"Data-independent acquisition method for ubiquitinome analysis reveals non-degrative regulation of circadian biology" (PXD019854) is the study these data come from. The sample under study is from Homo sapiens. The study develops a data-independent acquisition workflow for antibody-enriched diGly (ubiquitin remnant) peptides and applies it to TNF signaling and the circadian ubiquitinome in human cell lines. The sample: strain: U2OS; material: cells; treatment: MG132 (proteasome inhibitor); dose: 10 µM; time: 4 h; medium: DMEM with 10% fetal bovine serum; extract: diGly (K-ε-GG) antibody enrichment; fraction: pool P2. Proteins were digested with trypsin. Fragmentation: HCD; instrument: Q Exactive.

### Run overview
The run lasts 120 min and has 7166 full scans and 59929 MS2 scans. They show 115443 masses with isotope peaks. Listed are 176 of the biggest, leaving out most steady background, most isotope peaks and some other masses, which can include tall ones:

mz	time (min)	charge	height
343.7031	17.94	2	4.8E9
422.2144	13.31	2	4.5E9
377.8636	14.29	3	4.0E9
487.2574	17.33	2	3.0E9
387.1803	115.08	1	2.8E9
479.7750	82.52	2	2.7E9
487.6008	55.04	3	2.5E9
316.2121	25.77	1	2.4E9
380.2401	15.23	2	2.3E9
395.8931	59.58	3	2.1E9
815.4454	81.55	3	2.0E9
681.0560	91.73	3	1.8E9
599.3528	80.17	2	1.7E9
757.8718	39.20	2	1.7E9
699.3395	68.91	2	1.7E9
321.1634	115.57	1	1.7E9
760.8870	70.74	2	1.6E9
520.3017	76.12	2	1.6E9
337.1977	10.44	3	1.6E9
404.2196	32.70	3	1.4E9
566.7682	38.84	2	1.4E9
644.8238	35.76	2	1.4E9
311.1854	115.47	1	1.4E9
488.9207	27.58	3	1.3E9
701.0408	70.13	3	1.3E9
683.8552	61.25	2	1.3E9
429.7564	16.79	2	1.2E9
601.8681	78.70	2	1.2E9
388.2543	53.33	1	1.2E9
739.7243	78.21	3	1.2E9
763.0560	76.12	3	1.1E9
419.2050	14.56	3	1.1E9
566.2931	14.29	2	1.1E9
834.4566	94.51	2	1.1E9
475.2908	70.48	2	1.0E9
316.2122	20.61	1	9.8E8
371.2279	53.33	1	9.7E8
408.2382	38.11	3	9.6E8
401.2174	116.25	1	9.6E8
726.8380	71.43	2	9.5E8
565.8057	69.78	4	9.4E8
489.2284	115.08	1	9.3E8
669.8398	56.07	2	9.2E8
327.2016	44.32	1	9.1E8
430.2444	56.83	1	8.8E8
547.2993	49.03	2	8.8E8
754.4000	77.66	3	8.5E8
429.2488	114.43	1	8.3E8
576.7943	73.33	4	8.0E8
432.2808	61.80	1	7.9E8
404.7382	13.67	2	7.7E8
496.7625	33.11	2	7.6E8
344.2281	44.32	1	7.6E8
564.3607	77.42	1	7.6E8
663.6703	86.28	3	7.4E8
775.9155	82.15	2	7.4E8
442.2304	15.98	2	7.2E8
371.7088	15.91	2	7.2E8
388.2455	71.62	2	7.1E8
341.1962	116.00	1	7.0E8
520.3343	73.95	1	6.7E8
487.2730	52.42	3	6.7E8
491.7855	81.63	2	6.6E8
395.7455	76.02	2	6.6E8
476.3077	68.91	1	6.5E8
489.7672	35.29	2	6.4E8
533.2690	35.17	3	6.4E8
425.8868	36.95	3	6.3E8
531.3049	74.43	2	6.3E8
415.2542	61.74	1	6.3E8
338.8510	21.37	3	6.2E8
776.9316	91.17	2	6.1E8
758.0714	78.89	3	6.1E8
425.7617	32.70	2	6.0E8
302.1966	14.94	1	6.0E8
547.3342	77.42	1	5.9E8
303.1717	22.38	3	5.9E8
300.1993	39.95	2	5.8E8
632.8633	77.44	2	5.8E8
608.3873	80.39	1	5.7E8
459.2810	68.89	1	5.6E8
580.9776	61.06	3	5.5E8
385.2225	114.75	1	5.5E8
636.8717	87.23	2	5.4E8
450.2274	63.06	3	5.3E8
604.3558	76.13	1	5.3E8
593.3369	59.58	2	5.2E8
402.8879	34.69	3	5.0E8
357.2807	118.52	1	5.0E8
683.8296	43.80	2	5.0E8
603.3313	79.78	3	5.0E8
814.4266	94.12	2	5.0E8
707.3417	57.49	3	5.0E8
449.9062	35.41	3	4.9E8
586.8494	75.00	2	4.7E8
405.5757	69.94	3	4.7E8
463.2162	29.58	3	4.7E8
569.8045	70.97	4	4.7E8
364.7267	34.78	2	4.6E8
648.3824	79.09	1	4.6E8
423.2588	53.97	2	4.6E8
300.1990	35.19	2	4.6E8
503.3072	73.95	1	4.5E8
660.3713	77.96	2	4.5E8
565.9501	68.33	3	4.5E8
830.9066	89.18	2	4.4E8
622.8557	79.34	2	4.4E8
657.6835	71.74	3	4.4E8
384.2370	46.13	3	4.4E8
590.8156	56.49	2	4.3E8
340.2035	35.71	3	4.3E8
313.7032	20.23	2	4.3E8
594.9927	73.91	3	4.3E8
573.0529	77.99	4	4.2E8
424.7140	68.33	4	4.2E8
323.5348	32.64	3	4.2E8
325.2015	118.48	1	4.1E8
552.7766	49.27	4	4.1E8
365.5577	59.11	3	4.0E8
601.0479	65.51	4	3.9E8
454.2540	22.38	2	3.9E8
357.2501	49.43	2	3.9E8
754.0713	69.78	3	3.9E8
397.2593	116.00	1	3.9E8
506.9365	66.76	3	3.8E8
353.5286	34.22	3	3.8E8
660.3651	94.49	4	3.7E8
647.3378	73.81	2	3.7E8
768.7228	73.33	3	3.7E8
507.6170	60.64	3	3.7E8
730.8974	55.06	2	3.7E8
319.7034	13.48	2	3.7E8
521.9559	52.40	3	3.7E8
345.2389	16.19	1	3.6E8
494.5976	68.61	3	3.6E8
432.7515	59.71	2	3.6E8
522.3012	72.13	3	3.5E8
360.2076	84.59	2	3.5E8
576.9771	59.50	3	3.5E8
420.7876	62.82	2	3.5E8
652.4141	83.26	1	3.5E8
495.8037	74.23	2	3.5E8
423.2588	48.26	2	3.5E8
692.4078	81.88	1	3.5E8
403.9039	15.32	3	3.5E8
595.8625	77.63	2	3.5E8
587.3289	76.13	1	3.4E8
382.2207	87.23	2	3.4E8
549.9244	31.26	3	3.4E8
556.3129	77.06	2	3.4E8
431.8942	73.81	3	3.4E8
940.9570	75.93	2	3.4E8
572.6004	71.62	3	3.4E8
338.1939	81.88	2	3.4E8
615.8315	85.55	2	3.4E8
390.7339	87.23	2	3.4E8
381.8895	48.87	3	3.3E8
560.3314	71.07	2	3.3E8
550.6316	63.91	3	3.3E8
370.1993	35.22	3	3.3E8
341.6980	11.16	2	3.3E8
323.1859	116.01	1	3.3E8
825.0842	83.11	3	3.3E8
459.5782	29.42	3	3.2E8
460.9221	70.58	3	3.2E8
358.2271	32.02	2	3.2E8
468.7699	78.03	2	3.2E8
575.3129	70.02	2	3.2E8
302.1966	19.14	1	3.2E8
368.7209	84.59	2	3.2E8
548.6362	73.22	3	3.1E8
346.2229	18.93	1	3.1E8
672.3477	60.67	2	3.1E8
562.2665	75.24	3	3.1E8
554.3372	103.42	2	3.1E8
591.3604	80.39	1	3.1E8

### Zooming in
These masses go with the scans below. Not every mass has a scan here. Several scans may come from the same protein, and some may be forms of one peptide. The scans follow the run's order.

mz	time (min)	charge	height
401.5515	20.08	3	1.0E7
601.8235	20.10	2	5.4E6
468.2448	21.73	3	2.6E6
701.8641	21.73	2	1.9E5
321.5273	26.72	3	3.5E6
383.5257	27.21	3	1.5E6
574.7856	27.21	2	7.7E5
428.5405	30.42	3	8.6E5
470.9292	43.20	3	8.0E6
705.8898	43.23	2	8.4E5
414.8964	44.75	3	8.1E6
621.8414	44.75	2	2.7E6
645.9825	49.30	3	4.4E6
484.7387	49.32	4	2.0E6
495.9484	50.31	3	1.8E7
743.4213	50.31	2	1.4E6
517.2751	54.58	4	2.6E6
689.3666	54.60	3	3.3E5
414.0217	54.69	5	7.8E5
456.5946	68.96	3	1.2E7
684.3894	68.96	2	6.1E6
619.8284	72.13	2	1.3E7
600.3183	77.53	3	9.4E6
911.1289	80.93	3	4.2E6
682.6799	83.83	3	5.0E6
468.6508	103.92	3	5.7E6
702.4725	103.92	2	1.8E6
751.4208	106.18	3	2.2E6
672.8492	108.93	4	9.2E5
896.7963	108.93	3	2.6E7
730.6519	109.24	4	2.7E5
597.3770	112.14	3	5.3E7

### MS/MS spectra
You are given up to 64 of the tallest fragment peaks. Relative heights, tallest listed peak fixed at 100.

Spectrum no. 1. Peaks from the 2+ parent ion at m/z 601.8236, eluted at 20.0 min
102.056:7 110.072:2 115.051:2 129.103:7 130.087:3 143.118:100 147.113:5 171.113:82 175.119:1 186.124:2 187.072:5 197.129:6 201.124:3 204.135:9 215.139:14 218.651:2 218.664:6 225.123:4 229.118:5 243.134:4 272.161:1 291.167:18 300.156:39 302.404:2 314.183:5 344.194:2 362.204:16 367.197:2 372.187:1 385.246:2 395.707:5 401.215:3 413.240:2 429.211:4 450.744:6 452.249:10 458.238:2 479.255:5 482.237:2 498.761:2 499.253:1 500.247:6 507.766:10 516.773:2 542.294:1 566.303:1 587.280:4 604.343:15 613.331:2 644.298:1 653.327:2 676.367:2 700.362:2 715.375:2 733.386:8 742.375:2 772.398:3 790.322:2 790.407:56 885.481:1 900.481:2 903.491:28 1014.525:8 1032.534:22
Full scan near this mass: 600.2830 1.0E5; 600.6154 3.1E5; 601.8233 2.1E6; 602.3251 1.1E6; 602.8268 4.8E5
Peptide candidates:
#1 AVELGEK(+114.04)ASGK	very high
Source protein: Ubiquitin carboxyl-terminal hydrolase 7 (USP7, Q93009)
What each peak is:
imm. E 102.056
y1-H2O+ 129.103
y1-NH3+ 130.087
a2+ 143.118
y1+ 147.113
b2+ 171.113
y2-H2O+ 186.124
internal GE 187.072
internal VE-CO 201.124
y2+ 204.135
internal EL-CO 215.139
internal EL-H2O 225.123
internal VE 229.118
internal EL 243.134
a3+ 272.161
y3+ 291.167
b3+ 300.156
internal K(+114.04)A 314.183
y4-H2O+ 344.194
y4+ 362.204
y6++ 367.197
internal EK(+114.04) 372.187
a4+ 385.246
y7++ 395.707
internal K(+114.04)AS 401.215
b4+ 413.240
internal GEK(+114.04) 429.211
y8++ 452.249
internal K(+114.04)ASG 458.238
internal GEK(+114.04)A 500.247
y9-H2O++ 507.766
y9++ 516.773
internal LGEK(+114.04) 542.294
y10++ 566.303
y5+ 604.343
y6-H2O+ 715.375
y6+ 733.386
y7-H2O+ 772.398
y7+ 790.407
y8-H2O+ 885.481
y8+ 903.491
y9-H2O+ 1014.525
y9+ 1032.534

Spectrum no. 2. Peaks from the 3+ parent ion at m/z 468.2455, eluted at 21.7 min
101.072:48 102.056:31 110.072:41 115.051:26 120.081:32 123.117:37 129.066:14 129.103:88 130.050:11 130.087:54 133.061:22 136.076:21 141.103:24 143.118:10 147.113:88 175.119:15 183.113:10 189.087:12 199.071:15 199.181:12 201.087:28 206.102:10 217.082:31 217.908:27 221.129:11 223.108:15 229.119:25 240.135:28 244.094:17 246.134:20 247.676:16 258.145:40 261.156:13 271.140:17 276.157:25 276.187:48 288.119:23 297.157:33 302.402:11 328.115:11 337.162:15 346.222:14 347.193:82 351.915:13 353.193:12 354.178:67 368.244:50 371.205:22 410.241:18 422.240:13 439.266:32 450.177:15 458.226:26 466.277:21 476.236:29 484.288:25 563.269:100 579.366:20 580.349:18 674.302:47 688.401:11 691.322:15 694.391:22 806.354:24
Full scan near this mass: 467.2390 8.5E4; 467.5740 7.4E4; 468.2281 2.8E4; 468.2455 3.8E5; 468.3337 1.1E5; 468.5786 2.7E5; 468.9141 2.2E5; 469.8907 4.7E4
Peptide candidates:
#1 QK(+114.04)ILDQSEAEK	very high
Source protein: Major vault protein (MVP, Q14764)
What each peak is:
a1+ 101.072
imm. E 102.056
y1-H2O+ 129.103
y1-NH3+ 130.087
y1+ 147.113
internal SE-CO 189.087
internal SE-H2O 199.071
internal EA 201.087
internal SE 217.082
internal LD 229.119
internal DQ 244.094
y2-H2O+ 258.145
y2+ 276.157
internal SEA 288.119
y6-H2O++ 337.162
y3+ 347.193
b2-H2O+ 353.193
b2-NH3+ 354.178
b2+ 371.205
y4-H2O+ 458.226
b3-H2O+ 466.277
y4+ 476.236
b3+ 484.288
y5+ 563.269
b4-H2O+ 579.366
b4-NH3+ 580.349
y6-NH3+ 674.302
y6+ 691.322
b5-H2O+ 694.391
y7+ 806.354

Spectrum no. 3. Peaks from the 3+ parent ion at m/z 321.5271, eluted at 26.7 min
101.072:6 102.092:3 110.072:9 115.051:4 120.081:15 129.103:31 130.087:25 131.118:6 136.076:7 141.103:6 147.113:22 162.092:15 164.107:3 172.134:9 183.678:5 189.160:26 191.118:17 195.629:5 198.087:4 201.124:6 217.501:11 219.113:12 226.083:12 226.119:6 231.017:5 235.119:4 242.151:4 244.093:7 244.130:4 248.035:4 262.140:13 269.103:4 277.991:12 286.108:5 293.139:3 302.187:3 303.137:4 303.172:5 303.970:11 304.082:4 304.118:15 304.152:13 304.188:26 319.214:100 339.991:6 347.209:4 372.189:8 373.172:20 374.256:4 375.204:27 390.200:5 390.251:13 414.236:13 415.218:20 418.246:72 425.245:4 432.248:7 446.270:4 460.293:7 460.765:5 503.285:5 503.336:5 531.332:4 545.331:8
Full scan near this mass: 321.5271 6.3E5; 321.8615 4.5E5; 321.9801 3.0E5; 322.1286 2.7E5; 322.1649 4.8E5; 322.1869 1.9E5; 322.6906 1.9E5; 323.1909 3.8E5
Peptide candidates:
#1 AFKINELK	low
Source protein: High affinity cGMP-specific 3',5'-cyclic phosphodiesterase 9A (PDE9A, O76083), if the peptide is right
What each peak is:
imm. F 120.081
y1-H2O+ 129.103
y1-NH3+ 130.087
y1+ 147.113
a2+ 191.118
b2+ 219.113
a3+ 319.214
b3+ 347.209
y7++ 446.270
b4+ 460.293
y4+ 503.285

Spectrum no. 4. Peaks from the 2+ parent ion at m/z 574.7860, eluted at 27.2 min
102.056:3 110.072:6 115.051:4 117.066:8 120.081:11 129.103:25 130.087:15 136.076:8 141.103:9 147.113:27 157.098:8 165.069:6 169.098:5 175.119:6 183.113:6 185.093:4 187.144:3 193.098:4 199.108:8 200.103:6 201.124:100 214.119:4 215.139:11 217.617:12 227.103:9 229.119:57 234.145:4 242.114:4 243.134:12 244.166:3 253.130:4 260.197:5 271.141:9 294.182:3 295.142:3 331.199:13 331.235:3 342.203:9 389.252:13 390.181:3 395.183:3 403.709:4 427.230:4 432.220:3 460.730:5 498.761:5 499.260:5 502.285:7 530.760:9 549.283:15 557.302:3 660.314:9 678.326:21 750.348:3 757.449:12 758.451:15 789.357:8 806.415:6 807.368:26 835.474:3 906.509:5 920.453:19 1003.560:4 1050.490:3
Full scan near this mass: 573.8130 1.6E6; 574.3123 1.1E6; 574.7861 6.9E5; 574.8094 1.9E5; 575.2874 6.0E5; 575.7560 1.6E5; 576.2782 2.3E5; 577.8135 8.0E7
Peptide candidates:
#1 DLLEEC(+57.02)K(+114.04)K	very high
Source protein: Ubiquitin carboxyl-terminal hydrolase 7 (USP7, Q93009)
What each peak is:
imm. E 102.056
y1-H2O+ 129.103
y1-NH3+ 130.087
y1+ 147.113
a2+ 201.124
internal LE-CO 215.139
b2+ 229.119
internal LE 243.134
b3+ 342.203
y2+ 389.252
y5-H2O++ 395.183
y6++ 460.730
y3+ 549.283
y4-H2O+ 660.314
y4+ 678.326
y5-H2O+ 789.357
y5+ 807.368
y6+ 920.453

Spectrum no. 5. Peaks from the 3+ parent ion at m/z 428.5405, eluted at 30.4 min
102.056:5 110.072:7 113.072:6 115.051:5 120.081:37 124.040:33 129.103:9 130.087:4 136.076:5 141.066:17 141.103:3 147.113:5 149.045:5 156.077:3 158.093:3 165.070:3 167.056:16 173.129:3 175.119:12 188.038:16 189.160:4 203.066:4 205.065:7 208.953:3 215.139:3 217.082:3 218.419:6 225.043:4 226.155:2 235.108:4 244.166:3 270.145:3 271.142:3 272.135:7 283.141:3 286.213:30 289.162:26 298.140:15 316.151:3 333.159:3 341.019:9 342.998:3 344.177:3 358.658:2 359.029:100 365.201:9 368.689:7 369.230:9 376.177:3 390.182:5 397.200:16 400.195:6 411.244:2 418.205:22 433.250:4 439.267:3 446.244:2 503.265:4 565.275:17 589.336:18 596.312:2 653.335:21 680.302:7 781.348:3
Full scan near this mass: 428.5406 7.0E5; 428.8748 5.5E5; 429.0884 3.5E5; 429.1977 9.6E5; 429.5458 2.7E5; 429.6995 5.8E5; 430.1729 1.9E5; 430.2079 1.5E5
Peptide candidates:
#1 M(+15.99)K(+114.04)ITDFENR	very high
Source protein: Ubiquitin carboxyl-terminal hydrolase 7 (USP7, Q93009)
What each peak is:
imm. E 102.056
imm. F 120.081
y1-NH3+ 158.093
y1+ 175.119
y2-NH3+ 272.135
y4++ 283.141
y2+ 289.162
b2+ 390.182
y3-H2O+ 400.195
y3+ 418.205
b3-CH4SO+ 439.267
b3+ 503.265
y4+ 565.275
y5+ 680.302
y6+ 781.348

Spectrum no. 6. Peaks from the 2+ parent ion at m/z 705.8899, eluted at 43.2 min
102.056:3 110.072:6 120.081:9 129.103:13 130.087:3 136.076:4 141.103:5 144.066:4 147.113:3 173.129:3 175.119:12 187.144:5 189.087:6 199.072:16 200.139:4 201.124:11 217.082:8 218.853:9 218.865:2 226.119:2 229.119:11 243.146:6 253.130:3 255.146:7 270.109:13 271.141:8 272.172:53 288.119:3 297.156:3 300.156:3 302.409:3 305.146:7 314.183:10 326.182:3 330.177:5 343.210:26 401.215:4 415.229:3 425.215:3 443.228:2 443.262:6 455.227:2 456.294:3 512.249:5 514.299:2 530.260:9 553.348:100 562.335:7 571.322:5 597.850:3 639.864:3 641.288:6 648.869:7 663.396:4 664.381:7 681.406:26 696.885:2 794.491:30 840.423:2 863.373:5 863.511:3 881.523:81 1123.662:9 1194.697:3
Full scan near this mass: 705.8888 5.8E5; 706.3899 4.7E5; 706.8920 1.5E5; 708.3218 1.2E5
Peptide candidates:
#1 DTAK(+114.04)SLQPLAPR	very high
Source protein: Major vault protein (MVP, Q14764)
What each peak is:
internal SL-CO 173.129
y1+ 175.119
a2+ 189.087
b2-H2O+ 199.072
internal SL 201.124
b2+ 217.082
internal QP 226.119
y2-NH3+ 255.146
b3-H2O+ 270.109
y2+ 272.172
b3+ 288.119
internal AK(+114.04) 314.183
y3-NH3+ 326.182
internal K(+114.04)S 330.177
y3+ 343.210
internal AK(+114.04)S 401.215
internal TAK(+114.04) 415.229
internal K(+114.04)SL 443.262
y4+ 456.294
b4-H2O+ 512.249
internal AK(+114.04)SL 514.299
b4+ 530.260
y5+ 553.348
y9++ 562.335
internal K(+114.04)SLQ 571.322
y10++ 597.850
y11-NH3++ 639.864
y6-NH3+ 664.381
y6+ 681.406
p-H2O++ 696.885
y7+ 794.491
b7-H2O+ 840.423
y8-H2O+ 863.511
y8+ 881.523
y9+ 1123.662
y10+ 1194.697

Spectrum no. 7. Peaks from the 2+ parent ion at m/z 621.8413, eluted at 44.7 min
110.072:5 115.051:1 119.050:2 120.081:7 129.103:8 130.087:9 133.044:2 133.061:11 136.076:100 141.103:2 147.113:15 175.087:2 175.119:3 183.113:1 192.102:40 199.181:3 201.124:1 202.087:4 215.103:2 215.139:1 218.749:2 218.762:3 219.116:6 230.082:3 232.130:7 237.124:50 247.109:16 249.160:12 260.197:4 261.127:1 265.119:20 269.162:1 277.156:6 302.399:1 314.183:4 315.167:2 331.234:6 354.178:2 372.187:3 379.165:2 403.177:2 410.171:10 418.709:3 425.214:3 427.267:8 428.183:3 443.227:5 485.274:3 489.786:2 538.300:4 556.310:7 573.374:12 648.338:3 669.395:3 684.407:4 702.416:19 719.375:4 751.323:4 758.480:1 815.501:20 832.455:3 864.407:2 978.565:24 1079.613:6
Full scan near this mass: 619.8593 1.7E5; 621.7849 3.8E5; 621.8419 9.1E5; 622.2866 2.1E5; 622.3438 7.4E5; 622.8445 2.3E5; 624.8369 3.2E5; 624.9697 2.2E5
Peptide candidates:
#1 YTYLEK(+114.04)AIK	very high
Source protein: Ubiquitin carboxyl-terminal hydrolase 7 (USP7, Q93009)
What each peak is:
y1-H2O+ 129.103
y1-NH3+ 130.087
imm. Y 136.076
y1+ 147.113
a2+ 237.124
b2-H2O+ 247.109
internal YL-CO 249.160
y2+ 260.197
b2+ 265.119
internal YL 277.156
internal K(+114.04)A 314.183
y3+ 331.234
internal EK(+114.04)-H2O 354.178
internal EK(+114.04) 372.187
b3-H2O+ 410.171
internal EK(+114.04)A-H2O 425.214
internal K(+114.04)AI 427.267
b3+ 428.183
internal EK(+114.04)A 443.227
internal LEK(+114.04) 485.274
y7++ 489.786
internal LEK(+114.04)A 556.310
y4+ 573.374
internal YLEK(+114.04) 648.338
y5-H2O+ 684.407
y5+ 702.416
y6+ 815.501
y7+ 978.565
y8+ 1079.613

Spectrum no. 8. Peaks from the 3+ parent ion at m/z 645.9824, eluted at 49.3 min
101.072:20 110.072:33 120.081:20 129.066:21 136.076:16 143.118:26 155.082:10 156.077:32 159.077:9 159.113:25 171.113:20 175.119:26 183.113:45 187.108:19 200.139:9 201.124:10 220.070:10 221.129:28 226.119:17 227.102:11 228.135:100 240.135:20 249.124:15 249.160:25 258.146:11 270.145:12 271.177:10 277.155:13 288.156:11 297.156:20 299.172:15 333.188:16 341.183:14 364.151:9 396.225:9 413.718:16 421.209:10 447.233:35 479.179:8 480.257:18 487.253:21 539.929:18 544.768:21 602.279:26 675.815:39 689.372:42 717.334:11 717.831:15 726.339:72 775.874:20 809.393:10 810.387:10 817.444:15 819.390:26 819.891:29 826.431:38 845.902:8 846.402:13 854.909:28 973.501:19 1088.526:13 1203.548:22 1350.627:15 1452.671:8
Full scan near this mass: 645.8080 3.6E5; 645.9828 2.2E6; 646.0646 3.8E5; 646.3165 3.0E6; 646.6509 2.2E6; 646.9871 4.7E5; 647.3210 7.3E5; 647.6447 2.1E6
Peptide candidates:
#1 GAVASVTFDDFHK(+114.04)NSAR	very high
Source protein: Major vault protein (MVP, Q14764)
What each peak is:
a2+ 101.072
imm. H 110.072
imm. F 120.081
b2+ 129.066
internal AV-CO 143.118
internal AS 159.077
internal SV-CO 159.113
internal AV 171.113
y1+ 175.119
internal VT-H2O 183.113
internal SV 187.108
a3+ 200.139
internal VT 201.124
internal TF-CO 221.129
b3+ 228.135
internal VAS-H2O 240.135
internal TF 249.124
internal VAS 258.146
internal SVT-H2O 270.145
a4+ 271.177
internal SVT 288.156
b4+ 299.172
y3+ 333.188
internal TFD 364.151
y6++ 413.718
y4+ 447.233
internal TFDD 479.179
y7++ 487.253
y8++ 544.768
y9++ 602.279
y10++ 675.815
y5+ 689.372
y11-H2O++ 717.334
y11-NH3++ 717.831
y11++ 726.339
y12++ 775.874
y13-H2O++ 810.387
y13++ 819.390
y13++ isotope 819.891
y6+ 826.431
b15++ 845.902
y14-NH3++ 846.402
y14++ 854.909
y7+ 973.501
y8+ 1088.526
y9+ 1203.548
y10+ 1350.627

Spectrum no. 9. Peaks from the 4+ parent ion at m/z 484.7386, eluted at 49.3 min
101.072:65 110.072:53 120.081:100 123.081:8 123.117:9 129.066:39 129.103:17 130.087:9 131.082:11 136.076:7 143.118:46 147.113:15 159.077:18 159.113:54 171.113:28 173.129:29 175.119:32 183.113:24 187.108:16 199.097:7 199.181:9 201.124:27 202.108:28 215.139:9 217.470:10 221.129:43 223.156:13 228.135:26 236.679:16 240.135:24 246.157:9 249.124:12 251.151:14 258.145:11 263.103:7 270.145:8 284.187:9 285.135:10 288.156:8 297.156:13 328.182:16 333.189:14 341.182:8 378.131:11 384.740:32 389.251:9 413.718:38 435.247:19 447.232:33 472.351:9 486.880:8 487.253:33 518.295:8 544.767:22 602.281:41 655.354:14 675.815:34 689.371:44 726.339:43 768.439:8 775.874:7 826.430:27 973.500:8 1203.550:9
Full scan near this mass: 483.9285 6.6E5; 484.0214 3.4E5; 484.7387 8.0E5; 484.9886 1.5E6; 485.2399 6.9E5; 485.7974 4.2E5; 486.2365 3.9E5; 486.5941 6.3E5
The same neutral mass as scan 8, at another charge and at about the same time. Recurring here: scan 8's y7+, y7++, y8++, y9+, y9++, y10++, y11++ and y12++.
Peptide candidates:
#1 GAVASVTFDDFHK(+114.04)NSAR	very high
Source protein: Major vault protein (MVP, Q14764)
What each peak is:
a2+ 101.072
imm. H 110.072
imm. F 120.081
b2+ 129.066
internal AS-CO 131.082
internal AV-CO 143.118
internal AS 159.077
internal SV-CO 159.113
internal AV 171.113
internal VT-CO 173.129
y1+ 175.119
internal VT-H2O 183.113
internal SV 187.108
internal VT 201.124
internal TF-CO 221.129
b3+ 228.135
internal VAS-H2O 240.135
y2+ 246.157
internal TF 249.124
internal VAS 258.145
internal FD 263.103
internal SVT-H2O 270.145
internal FH 285.135
internal SVT 288.156
y3+ 333.189
internal FDD 378.131
y6++ 413.718
y4+ 447.232
y7++ 487.253
y8++ 544.767
y9++ 602.281
y10++ 675.815
y5+ 689.371
y11++ 726.339
y12++ 775.874
y6+ 826.430
y7+ 973.500
y9+ 1203.550

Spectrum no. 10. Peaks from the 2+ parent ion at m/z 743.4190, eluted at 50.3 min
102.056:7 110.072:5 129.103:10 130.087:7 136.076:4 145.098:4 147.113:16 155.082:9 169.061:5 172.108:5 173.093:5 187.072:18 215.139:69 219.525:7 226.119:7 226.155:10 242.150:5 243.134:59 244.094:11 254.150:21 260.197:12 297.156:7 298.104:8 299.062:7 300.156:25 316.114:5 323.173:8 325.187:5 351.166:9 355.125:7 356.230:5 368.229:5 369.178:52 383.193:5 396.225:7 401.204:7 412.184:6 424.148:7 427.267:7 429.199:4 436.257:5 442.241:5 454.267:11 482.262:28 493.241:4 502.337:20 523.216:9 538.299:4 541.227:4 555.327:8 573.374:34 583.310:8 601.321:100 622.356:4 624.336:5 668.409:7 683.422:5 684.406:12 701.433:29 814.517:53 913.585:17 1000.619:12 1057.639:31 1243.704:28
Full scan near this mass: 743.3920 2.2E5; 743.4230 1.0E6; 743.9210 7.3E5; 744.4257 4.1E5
Peptide candidates:
#1 IEGEGSVLQAK(+114.04)LK	very high
Source protein: Major vault protein (MVP, Q14764)
What each peak is:
imm. E 102.056
y1-H2O+ 129.103
y1-NH3+ 130.087
y1+ 147.113
internal EG-H2O 169.061
internal EG 187.072
a2+ 215.139
internal LQ 242.150
b2+ 243.134
internal GEG 244.094
y2+ 260.197
internal EGE-H2O 298.104
b3+ 300.156
internal EGE 316.114
internal K(+114.04)L 356.230
a4+ 401.204
internal AK(+114.04)L 427.267
b4+ 429.199
internal QAK(+114.04) 442.241
y3+ 502.337
internal LQAK(+114.04) 555.327
y4+ 573.374
y11++ 622.356
y5-NH3+ 684.406
y5+ 701.433
y6+ 814.517
y7+ 913.585
y8+ 1000.619
y9+ 1057.639
y11+ 1243.704

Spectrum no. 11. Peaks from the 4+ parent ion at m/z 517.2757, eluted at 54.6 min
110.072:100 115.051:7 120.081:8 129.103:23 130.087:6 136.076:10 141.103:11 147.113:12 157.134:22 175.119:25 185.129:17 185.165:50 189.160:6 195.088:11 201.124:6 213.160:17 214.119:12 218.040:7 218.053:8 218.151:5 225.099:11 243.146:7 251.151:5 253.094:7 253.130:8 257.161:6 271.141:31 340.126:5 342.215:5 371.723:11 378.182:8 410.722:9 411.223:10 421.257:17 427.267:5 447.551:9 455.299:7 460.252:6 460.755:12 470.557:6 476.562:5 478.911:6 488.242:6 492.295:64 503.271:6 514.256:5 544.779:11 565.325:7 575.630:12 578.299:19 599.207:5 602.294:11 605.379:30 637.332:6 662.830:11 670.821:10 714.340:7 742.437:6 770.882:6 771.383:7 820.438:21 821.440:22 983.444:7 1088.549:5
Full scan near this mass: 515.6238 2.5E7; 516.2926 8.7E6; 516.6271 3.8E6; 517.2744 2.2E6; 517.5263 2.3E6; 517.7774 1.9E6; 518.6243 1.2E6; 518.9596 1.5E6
Peptide candidates:
#1 VK(+114.04)ALLSHDSGSDHLAFVR	very high
Source protein: ATP-dependent RNA helicase DHX30 (DHX30, Q7L2E3)
What each peak is:
imm. H 110.072
imm. F 120.081
internal AL-CO 157.134
y1+ 175.119
internal AL 185.129
internal LS 201.124
internal SH 225.099
internal HL 251.151
internal HD 253.094
y2-NH3+ 257.161
internal SHD 340.126
b2+ 342.215
y6++ 371.723
y3+ 421.257
internal K(+114.04)AL 427.267
y12+++ 447.551
y13+++ 476.562
y4+ 492.295
y14+++ 514.256
y10++ 544.779
y16+++ 575.630
y11++ 602.294
y5+ 605.379
b12++ 662.830
y12++ 670.821
y13++ 714.340
y6+ 742.437
y14++ 770.882
y14++ isotope 771.383
y10+ 1088.549

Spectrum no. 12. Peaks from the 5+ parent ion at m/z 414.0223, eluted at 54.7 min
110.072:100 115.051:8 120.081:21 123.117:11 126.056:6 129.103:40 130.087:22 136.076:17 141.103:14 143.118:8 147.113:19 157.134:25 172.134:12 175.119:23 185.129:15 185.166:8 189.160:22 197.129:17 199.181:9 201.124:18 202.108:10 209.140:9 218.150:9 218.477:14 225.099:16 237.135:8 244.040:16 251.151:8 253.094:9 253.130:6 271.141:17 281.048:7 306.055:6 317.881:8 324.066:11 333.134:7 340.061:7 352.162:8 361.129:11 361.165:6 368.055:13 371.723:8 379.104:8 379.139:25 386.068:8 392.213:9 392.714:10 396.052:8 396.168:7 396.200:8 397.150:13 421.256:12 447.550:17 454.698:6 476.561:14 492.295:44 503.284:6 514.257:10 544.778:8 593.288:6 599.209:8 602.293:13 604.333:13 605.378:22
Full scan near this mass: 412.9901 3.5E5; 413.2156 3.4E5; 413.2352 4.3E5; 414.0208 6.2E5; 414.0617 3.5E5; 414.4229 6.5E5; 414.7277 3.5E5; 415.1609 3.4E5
Same neutral mass as scan 11, in a different charge state and at about the same time. Shared peaks include scan 11's y4+, y5+, y6++, y10++, y11++, y12+++, y13+++ and y14+++.
Peptide candidates:
#1 VK(+114.04)ALLSHDSGSDHLAFVR	very high
Source protein: ATP-dependent RNA helicase DHX30 (DHX30, Q7L2E3)
What each peak is:
imm. H 110.072
imm. F 120.081
y1+ 175.119
y6++ 371.723
internal HDSG 397.150
y3+ 421.256
y12+++ 447.550
y13+++ 476.561
y4+ 492.295
y14+++ 514.257
y10++ 544.778
y11-H2O++ 593.288
y11++ 602.293
y5+ 605.378

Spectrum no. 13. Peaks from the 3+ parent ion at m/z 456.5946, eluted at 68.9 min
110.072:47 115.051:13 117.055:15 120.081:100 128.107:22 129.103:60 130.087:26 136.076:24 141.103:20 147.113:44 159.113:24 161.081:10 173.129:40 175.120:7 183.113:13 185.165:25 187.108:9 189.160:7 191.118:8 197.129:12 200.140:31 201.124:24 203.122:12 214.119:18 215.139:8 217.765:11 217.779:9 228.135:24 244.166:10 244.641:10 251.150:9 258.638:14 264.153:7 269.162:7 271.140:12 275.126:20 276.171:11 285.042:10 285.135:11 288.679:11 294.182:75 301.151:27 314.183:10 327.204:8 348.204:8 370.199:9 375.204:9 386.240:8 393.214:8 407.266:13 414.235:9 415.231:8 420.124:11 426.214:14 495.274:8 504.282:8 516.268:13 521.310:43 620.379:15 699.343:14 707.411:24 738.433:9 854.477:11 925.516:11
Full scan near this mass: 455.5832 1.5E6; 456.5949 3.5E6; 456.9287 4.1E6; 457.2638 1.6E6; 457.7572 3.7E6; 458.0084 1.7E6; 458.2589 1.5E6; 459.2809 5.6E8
Peptide candidates:
#1 VTK(+114.04)AFSVNIFK	very high
Source protein: Lysosome-associated membrane glycoprotein 1 (LAMP1, P11279)
What each peak is:
imm. F 120.081
y1-H2O+ 129.103
y1-NH3+ 130.087
y1+ 147.113
a2+ 173.129
b2-H2O+ 183.113
b2+ 201.124
y2-H2O+ 276.171
y2+ 294.182
internal SVN 301.151
internal VNI 327.204
internal NIF 375.204
y3+ 407.266
internal SVNI 414.235
b7-H2O++ 415.231
y4-NH3+ 504.282
y4+ 521.310
y5+ 620.379
y6+ 707.411
y7+ 854.477
y8+ 925.516

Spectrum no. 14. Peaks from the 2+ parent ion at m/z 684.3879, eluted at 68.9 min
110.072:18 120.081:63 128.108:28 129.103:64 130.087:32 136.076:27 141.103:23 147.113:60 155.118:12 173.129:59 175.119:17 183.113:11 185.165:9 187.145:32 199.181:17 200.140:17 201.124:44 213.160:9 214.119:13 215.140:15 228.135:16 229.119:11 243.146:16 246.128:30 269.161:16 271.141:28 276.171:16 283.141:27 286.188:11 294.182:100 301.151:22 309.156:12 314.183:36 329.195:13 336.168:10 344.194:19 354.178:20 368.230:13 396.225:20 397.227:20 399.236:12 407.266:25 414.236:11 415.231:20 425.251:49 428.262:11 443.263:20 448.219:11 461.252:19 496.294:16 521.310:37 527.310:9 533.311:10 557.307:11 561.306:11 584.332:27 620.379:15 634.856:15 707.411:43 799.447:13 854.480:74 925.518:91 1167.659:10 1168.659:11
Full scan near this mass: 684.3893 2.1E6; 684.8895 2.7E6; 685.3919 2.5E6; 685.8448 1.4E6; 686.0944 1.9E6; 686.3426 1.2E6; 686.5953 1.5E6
Same neutral mass as scan 13, at another charge and at about the same time. Shared peaks include that scan's y1+, y2+, y3+, y4+, y5+, y6+, y7+ and y8+.
Peptide candidates:
#1 VTK(+114.04)AFSVNIFK	very high
Source protein: Lysosome-associated membrane glycoprotein 1 (LAMP1, P11279)
What each peak is:
imm. F 120.081
y1-H2O+ 129.103
y1-NH3+ 130.087
y1+ 147.113
a2+ 173.129
b2-H2O+ 183.113
internal NI-CO 200.140
b2+ 201.124
internal VN 214.119
internal NI 228.135
y2-H2O+ 276.171
internal SVN-H2O 283.141
internal K(+114.04)A-CO 286.188
y2+ 294.182
internal SVN 301.151
internal K(+114.04)A 314.183
internal TK(+114.04) 344.194
y3+ 407.266
internal SVNI 414.236
b7-H2O++ 415.231
b3-H2O+ 425.251
b3+ 443.263
internal FSVN 448.219
internal K(+114.04)AF 461.252
b4-H2O+ 496.294
y4+ 521.310
y9++ 584.332
y5+ 620.379
y10++ 634.856
y6+ 707.411
y7+ 854.480
y8+ 925.518
y9+ 1167.659
y9+ isotope 1168.659

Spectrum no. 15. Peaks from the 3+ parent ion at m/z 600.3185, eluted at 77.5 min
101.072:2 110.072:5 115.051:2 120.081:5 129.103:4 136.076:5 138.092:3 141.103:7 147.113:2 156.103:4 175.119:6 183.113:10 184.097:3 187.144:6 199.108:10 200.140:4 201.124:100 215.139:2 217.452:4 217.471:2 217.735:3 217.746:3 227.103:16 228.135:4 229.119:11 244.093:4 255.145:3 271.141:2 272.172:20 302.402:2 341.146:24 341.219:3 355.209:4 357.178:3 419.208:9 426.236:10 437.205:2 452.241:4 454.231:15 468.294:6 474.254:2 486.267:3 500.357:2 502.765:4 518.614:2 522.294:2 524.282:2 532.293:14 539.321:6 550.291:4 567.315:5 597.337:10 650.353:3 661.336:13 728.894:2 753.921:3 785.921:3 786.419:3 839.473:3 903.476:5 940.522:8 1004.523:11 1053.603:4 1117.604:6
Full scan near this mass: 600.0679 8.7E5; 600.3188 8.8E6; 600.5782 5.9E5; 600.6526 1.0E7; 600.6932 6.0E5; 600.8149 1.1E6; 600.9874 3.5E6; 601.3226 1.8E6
Peptide candidates:
#1 DLPENLLTK(+114.04)ELM(+15.99)PR	very high
Source protein: RalA-binding protein 1 (RALBP1, Q15311)
What each peak is:
y1+ 175.119
internal LT-CO 187.144
internal PE-CO 199.108
internal NL-CO 200.140
a2+ 201.124
internal LT 215.139
internal PE 227.103
internal NL 228.135
b2+ 229.119
internal EN 244.093
y2-NH3+ 255.145
y2+ 272.172
internal PEN 341.146
internal NLL 341.219
y3-CH4SO+ 355.209
internal ENL 357.178
y3+ 419.208
b4-H2O+ 437.205
y6++ 452.241
internal LPEN 454.231
y4-CH4SO+ 468.294
y7++ 502.765
y12+++ 524.282
y4+ 532.293
internal PENLL 567.315
y5-CH4SO+ 597.337
y5+ 661.336
y12-CH4SO++ 753.921
y12++ 785.921
y12++ isotope 786.419
y6-CH4SO+ 839.473
y6+ 903.476
y7-CH4SO+ 940.522
y7+ 1004.523
y8-CH4SO+ 1053.603
y8+ 1117.604

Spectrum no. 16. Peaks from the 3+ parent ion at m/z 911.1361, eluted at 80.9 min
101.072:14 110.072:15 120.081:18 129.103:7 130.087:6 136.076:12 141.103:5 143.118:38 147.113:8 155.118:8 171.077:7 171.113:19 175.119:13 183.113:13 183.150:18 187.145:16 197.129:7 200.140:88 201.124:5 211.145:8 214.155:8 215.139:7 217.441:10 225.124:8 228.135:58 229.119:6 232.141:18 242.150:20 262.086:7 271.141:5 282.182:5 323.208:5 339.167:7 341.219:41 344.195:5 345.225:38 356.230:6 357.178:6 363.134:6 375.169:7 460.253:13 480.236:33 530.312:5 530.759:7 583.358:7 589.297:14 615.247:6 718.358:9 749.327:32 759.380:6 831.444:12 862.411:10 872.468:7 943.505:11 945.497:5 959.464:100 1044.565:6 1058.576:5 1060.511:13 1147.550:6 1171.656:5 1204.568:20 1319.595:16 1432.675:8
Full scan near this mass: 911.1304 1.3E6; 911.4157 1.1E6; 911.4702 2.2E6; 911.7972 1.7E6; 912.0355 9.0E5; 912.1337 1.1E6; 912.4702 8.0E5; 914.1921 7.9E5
Peptide candidates:
#1 NLLK(+114.04)TNM(+15.99)LLQLDGSTPIC(+57.02)EDIGR	very high
Source protein: Mitochondrial-processing peptidase subunit beta (PMPCB, O75439)
What each peak is:
imm. Q 101.072
internal IG-CO 143.118
internal IG 171.113
y1+ 175.119
internal PI-CO 183.150
a2+ 200.140
internal LD-CO 201.124
internal PI 211.145
internal LQ-CO 214.155
b2+ 228.135
internal LD 229.119
y2+ 232.141
internal LQ 242.150
internal NM(+15.99) 262.086
b3-H2O+ 323.208
b3+ 341.219
internal K(+114.04)T 344.195
y3+ 345.225
internal LK(+114.04) 356.230
internal QLD 357.178
internal TNM(+15.99) 363.134
y6++ 375.169
y4+ 460.253
y8++ 480.236
y9++ 530.759
b4+ 583.358
y5+ 589.297
internal PIC(+57.02)ED 615.247
y6+ 749.327
y7+ 862.411
y8+ 959.464
b8+ 1058.576
y9+ 1060.511
y10+ 1147.550
b9+ 1171.656
y11+ 1204.568
y12+ 1319.595
y13+ 1432.675

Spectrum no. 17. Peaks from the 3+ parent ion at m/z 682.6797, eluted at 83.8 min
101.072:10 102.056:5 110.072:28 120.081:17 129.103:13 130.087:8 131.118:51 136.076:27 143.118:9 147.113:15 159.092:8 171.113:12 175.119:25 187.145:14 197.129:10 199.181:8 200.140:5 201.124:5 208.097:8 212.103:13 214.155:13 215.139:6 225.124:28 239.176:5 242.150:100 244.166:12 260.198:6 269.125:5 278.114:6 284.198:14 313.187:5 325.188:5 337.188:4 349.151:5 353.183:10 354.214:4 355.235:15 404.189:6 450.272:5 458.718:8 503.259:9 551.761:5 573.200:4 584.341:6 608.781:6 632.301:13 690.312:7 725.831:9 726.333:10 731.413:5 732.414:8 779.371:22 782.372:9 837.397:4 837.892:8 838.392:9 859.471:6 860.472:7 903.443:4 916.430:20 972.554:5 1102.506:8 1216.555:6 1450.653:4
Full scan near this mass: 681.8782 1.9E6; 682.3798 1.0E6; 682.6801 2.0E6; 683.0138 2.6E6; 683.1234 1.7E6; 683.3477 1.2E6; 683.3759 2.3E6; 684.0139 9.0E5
Peptide candidates:
#1 LQLQLAYNWHFEVNDR	very high
Source protein: Major vault protein (MVP, Q14764)
What each peak is:
imm. Q 101.072
imm. E 102.056
imm. H 110.072
imm. F 120.081
imm. Y 136.076
imm. W 159.092
y1+ 175.119
a2+ 214.155
b2-NH3+ 225.124
b2+ 242.150
internal YN 278.114
internal QLA 313.187
internal AYN 349.151
b3+ 355.235
y3+ 404.189
y7++ 458.718
y4+ 503.259
y8++ 551.761
y9++ 608.781
y5+ 632.301
y10++ 690.312
y11++ 725.831
y11++ isotope 726.333
y6+ 779.371
y12++ 782.372
y13-H2O++ 837.397
y13-NH3++ 837.892
y13-NH3++ isotope 838.392
y7+ 916.430
y8+ 1102.506
y9+ 1216.555
y11+ 1450.653

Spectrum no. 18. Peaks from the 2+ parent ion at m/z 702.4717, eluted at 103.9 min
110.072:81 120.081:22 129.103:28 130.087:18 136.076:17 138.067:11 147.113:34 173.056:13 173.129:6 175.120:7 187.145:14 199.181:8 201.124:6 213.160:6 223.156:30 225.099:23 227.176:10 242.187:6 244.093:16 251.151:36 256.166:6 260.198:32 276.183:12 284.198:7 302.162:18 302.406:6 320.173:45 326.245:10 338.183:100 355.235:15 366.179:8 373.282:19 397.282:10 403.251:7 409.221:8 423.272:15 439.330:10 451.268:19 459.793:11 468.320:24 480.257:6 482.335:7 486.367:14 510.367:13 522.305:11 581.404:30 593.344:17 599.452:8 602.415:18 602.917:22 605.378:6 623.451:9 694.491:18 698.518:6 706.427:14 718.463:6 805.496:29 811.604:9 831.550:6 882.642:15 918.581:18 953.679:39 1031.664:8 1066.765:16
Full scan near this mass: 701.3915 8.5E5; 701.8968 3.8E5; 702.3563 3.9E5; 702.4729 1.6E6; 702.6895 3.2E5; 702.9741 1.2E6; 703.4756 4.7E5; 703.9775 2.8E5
Peptide candidates:
#1 LSHLAAIVILLLK	very high
Source protein: ER lumen protein-retaining receptor 2 (KDELR2, P33947)
What each peak is:
imm. H 110.072
y1-H2O+ 129.103
y1-NH3+ 130.087
y1+ 147.113
a2+ 173.129
internal IL-CO 199.181
b2+ 201.124
internal IV 213.160
internal HL-CO 223.156
internal SH 225.099
internal IL 227.176
y2-H2O+ 242.187
internal HL 251.151
internal LAA 256.166
y2+ 260.198
internal AIV 284.198
b3-H2O+ 320.173
internal IVI 326.245
b3+ 338.183
internal AAIV 355.235
y3+ 373.282
internal AIVI 397.282
b8++ 403.251
internal SHLA 409.221
a4+ 423.272
internal IVIL 439.330
b4+ 451.268
b9++ 459.793
y4+ 486.367
b5+ 522.305
b6+ 593.344
y5+ 599.452
y11++ 602.415
y11++ isotope 602.917
y6+ 698.518
b7+ 706.427
b8+ 805.496
y7+ 811.604
y8+ 882.642
b9+ 918.581
y9+ 953.679
b10+ 1031.664
y10+ 1066.765

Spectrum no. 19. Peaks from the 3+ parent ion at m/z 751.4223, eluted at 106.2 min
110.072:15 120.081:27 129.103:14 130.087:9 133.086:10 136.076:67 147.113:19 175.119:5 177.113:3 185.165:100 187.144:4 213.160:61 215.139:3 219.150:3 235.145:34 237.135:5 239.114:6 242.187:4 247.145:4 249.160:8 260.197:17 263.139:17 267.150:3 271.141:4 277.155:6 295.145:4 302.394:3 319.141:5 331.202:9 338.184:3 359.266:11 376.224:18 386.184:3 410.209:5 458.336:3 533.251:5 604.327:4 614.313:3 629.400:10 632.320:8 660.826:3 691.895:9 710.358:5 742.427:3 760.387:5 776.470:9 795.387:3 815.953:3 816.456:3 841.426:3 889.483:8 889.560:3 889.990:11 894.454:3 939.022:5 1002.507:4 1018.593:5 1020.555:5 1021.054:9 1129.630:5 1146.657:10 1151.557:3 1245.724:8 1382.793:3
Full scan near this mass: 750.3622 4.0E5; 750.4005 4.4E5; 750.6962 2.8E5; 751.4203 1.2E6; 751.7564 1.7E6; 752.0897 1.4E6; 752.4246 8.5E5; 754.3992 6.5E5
Peptide candidates:
#1 VLYVFFTHVQELFGNVVLK	very high
Source protein: RalA-binding protein 1 (RALBP1, Q15311)
What each peak is:
imm. H 110.072
imm. F 120.081
y1-H2O+ 129.103
y1-NH3+ 130.087
imm. Y 136.076
y1+ 147.113
a2+ 185.165
b2+ 213.160
internal VF-CO 219.150
internal YV-CO 235.145
internal HV 237.135
internal TH 239.114
y2-H2O+ 242.187
internal VF 247.145
internal LY-CO 249.160
y2+ 260.197
internal YV 263.139
internal FF-CO 267.150
internal GNV 271.141
internal LY 277.155
internal FF 295.145
internal FGN 319.141
internal THV 338.184
y3+ 359.266
b3+ 376.224
internal FTH 386.184
internal YVF 410.209
y4+ 458.336
internal FFTH 533.251
y6+ 629.400
y12++ 691.895
y7+ 776.470
y14++ 815.953
y14++ isotope 816.456
y15++ 889.483
y8+ 889.560
y15++ isotope 889.990
y16++ 939.022
y9+ 1018.593
y17++ 1020.555
y17++ isotope 1021.054
y10-NH3+ 1129.630
y10+ 1146.657
y11+ 1245.724
y12+ 1382.793

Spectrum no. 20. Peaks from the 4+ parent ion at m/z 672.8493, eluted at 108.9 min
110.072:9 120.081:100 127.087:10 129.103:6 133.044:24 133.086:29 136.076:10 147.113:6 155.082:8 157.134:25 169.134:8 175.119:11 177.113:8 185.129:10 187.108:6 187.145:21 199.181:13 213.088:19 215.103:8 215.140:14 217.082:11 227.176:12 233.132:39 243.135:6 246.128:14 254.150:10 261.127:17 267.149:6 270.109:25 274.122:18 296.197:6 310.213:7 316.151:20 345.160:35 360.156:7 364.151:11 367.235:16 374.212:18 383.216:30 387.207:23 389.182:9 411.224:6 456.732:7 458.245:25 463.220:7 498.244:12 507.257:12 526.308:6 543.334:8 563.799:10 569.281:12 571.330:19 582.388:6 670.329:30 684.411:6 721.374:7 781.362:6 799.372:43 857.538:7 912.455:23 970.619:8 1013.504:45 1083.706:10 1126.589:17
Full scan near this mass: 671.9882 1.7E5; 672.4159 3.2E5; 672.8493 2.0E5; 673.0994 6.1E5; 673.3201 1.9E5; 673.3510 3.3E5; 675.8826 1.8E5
Peptide candidates:
#1 ALC(+57.02)LLLGPDFFTDVITIETADHAR	very high
Source protein: Major vault protein (MVP, Q14764)
What each peak is:
imm. H 110.072
imm. F 120.081
internal GP-CO 127.087
imm. C(cam) 133.044
internal GP 155.082
a2+ 157.134
y1+ 175.119
b2+ 185.129
internal DV-CO 187.108
internal IT-CO 187.145
internal LL-CO 199.181
internal PD 213.088
internal DV 215.103
internal IT 215.140
internal TD 217.082
internal LL 227.176
internal IE 243.135
internal LC(+57.02)-CO 246.128
internal GPD 270.109
internal LC(+57.02) 274.122
internal TDV 316.151
b3+ 345.160
internal PDF 360.156
internal FTD 364.151
y3+ 383.216
internal LC(+57.02)L 387.207
y8++ 456.732
b4+ 458.245
internal FTDV 463.220
y4+ 498.244
y9++ 507.257
a5+ 543.334
y10++ 563.799
y5+ 569.281
b5+ 571.330
y6+ 670.329
b6+ 684.411
y13++ 721.374
y7-H2O+ 781.362
y7+ 799.372
y8+ 912.455
y9+ 1013.504
y10+ 1126.589

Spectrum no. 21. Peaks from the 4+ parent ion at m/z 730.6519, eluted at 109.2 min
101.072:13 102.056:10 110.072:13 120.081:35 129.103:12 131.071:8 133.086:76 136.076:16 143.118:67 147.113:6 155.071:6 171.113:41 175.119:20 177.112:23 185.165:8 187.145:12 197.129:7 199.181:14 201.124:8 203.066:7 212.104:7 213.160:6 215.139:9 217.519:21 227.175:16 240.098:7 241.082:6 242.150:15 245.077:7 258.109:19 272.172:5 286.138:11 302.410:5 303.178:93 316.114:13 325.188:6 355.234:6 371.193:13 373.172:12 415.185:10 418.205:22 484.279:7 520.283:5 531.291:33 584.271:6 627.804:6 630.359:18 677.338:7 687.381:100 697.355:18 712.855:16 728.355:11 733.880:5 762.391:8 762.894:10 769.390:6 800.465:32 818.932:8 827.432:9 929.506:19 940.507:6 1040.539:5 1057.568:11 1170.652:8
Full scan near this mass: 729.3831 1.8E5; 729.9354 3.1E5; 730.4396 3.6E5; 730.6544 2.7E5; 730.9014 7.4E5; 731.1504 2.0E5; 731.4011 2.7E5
Peptide candidates:
#1 AVDSPNIK(+114.04)AVDEAVILLQEIGVLDQR	very high
Source protein: ATP-dependent RNA helicase DHX30 (DHX30, Q7L2E3)
What each peak is:
imm. Q 101.072
imm. E 102.056
a2+ 143.118
b2+ 171.113
y1+ 175.119
internal VI-CO 185.165
internal IL-CO 199.181
internal DS 203.066
internal PN 212.104
internal VI 213.160
internal IL 227.175
internal QE-H2O 240.098
internal LQ 242.150
internal DE 245.077
internal QE 258.109
b3+ 286.138
y2+ 303.178
internal DEA 316.114
internal PNI 325.188
internal LLQ 355.234
internal LQE 371.193
b4+ 373.172
internal AVDE 415.185
y3+ 418.205
internal LLQE 484.279
y9-H2O++ 520.283
y4+ 531.291
b6+ 584.271
y5+ 630.359
b12++ 677.338
y6+ 687.381
b7+ 697.355
b13++ 712.855
b14++ 762.391
b14++ isotope 762.894
y7+ 800.465
b15++ 818.932
y8+ 929.506
y9-NH3+ 1040.539
y9+ 1057.568
y10+ 1170.652

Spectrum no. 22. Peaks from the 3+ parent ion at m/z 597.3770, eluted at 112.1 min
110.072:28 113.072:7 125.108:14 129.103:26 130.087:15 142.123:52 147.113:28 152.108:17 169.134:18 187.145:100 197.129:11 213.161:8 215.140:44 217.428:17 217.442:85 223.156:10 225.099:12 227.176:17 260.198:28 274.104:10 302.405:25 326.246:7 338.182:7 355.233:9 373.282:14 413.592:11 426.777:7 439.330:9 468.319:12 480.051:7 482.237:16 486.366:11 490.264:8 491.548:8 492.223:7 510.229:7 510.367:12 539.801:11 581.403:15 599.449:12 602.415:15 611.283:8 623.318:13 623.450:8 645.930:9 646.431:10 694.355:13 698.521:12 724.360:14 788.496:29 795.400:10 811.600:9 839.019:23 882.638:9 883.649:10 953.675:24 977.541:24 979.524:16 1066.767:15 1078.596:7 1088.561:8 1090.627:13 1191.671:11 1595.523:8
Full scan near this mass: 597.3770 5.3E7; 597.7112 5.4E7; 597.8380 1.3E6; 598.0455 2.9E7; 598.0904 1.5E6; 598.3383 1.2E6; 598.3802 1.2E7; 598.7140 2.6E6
Relative to scan 18, the neutral mass is about 386.18 Da heavier. Recurring here: that scan's y4+, y5+, y6+, y7+, y8+, y9+, y10+ and y11++. Moved by the same mass: that scan's b3+ to 724.360 (b7+ here), b6+ to 979.524 (b10+ here), b8+ to 1191.671 (b12+ here).
Peptide candidates:
#1 LTGDLSHLAAIVILLLK	very high
Source protein: ER lumen protein-retaining receptor 2 (KDELR2, P33947)
What each peak is:
imm. H 110.072
y1-H2O+ 129.103
y1-NH3+ 130.087
y1+ 147.113
y3++ 187.145
b2-H2O+ 197.129
internal IV 213.161
b2+ 215.140
internal SH 225.099
internal IL 227.176
y2+ 260.198
internal TGD 274.104
internal IVI 326.246
internal LSH 338.182
internal AAIV 355.233
y3+ 373.282
internal IVIL 439.330
y4+ 486.366
b10++ 490.264
y5+ 599.449
y11++ 602.415
y12++ 645.930
y12++ isotope 646.431
y6+ 698.521
b7+ 724.360
y15++ 788.496
y7+ 811.600
y16++ 839.019
y8+ 882.638
y9+ 953.675
b10+ 979.524
y10+ 1066.767
b12+ 1191.671

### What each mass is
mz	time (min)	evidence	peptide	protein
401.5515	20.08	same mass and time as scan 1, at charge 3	AVELGEK(+114.04)ASGK	USP7
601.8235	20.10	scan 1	AVELGEK(+114.04)ASGK	USP7
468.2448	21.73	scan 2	QK(+114.04)ILDQSEAEK	MVP
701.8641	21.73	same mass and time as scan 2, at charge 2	QK(+114.04)ILDQSEAEK	MVP
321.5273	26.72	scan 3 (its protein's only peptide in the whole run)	AFKINELK (uncertain)	PDE9A, if the peptide is right (rests on one peptide)
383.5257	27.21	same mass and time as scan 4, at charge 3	DLLEEC(+57.02)K(+114.04)K	USP7
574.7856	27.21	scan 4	DLLEEC(+57.02)K(+114.04)K	USP7
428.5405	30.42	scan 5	M(+15.99)K(+114.04)ITDFENR	USP7
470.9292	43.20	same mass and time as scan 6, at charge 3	DTAK(+114.04)SLQPLAPR	MVP
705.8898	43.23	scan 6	DTAK(+114.04)SLQPLAPR	MVP
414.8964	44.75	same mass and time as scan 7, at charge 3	YTYLEK(+114.04)AIK	USP7
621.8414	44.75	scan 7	YTYLEK(+114.04)AIK	USP7
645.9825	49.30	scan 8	GAVASVTFDDFHK(+114.04)NSAR	MVP
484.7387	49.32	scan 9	GAVASVTFDDFHK(+114.04)NSAR	MVP
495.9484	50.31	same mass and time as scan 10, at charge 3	IEGEGSVLQAK(+114.04)LK	MVP
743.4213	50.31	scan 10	IEGEGSVLQAK(+114.04)LK	MVP
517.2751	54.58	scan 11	VK(+114.04)ALLSHDSGSDHLAFVR	DHX30
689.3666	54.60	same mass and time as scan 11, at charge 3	VK(+114.04)ALLSHDSGSDHLAFVR	DHX30
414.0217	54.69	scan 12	VK(+114.04)ALLSHDSGSDHLAFVR	DHX30
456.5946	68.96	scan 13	VTK(+114.04)AFSVNIFK	LAMP1
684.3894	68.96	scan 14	VTK(+114.04)AFSVNIFK	LAMP1
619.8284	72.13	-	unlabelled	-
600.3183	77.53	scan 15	DLPENLLTK(+114.04)ELM(+15.99)PR	RALBP1
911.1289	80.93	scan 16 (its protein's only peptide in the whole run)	NLLK(+114.04)TNM(+15.99)LLQLDGSTPIC(+57.02)EDIGR	PMPCB (rests on one peptide)
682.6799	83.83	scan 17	LQLQLAYNWHFEVNDR	MVP
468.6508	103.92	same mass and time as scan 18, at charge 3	LSHLAAIVILLLK	KDELR2
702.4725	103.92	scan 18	LSHLAAIVILLLK	KDELR2
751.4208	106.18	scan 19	VLYVFFTHVQELFGNVVLK	RALBP1
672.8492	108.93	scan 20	ALC(+57.02)LLLGPDFFTDVITIETADHAR	MVP
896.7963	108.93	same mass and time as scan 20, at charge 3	ALC(+57.02)LLLGPDFFTDVITIETADHAR	MVP
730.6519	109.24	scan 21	AVDSPNIK(+114.04)AVDEAVILLQEIGVLDQR	DHX30
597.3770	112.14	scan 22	LTGDLSHLAAIVILLLK	KDELR2

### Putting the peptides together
- Scans 1, 4, 5 and 7: 4 peptides of Ubiquitin carboxyl-terminal hydrolase 7 (USP7, Q93009). These scans cover residues 883-891, 920-938 and 1091-1099 of its 1102 residues.
- Scans 2, 6, 8, 9, 10, 17 and 20: 6 peptides of Major vault protein (MVP, Q14764). These scans cover residues 441-452, 513-552, 581-597, 691-701 and 735-747 of its 893 residues.
- Scans 11, 12 and 21: 2 peptides of ATP-dependent RNA helicase DHX30 (DHX30, Q7L2E3). These scans cover residues 839-864 and 924-941 of its 1194 residues.
- Scans 15 and 19: 2 peptides of RalA-binding protein 1 (RALBP1, Q15311). These scans cover residues 273-286 and 356-374 of its 655 residues.
- Scans 18 and 22: 2 peptides of ER lumen protein-retaining receptor 2 (KDELR2, P33947). These scans cover residues 6-22 of its 212 residues.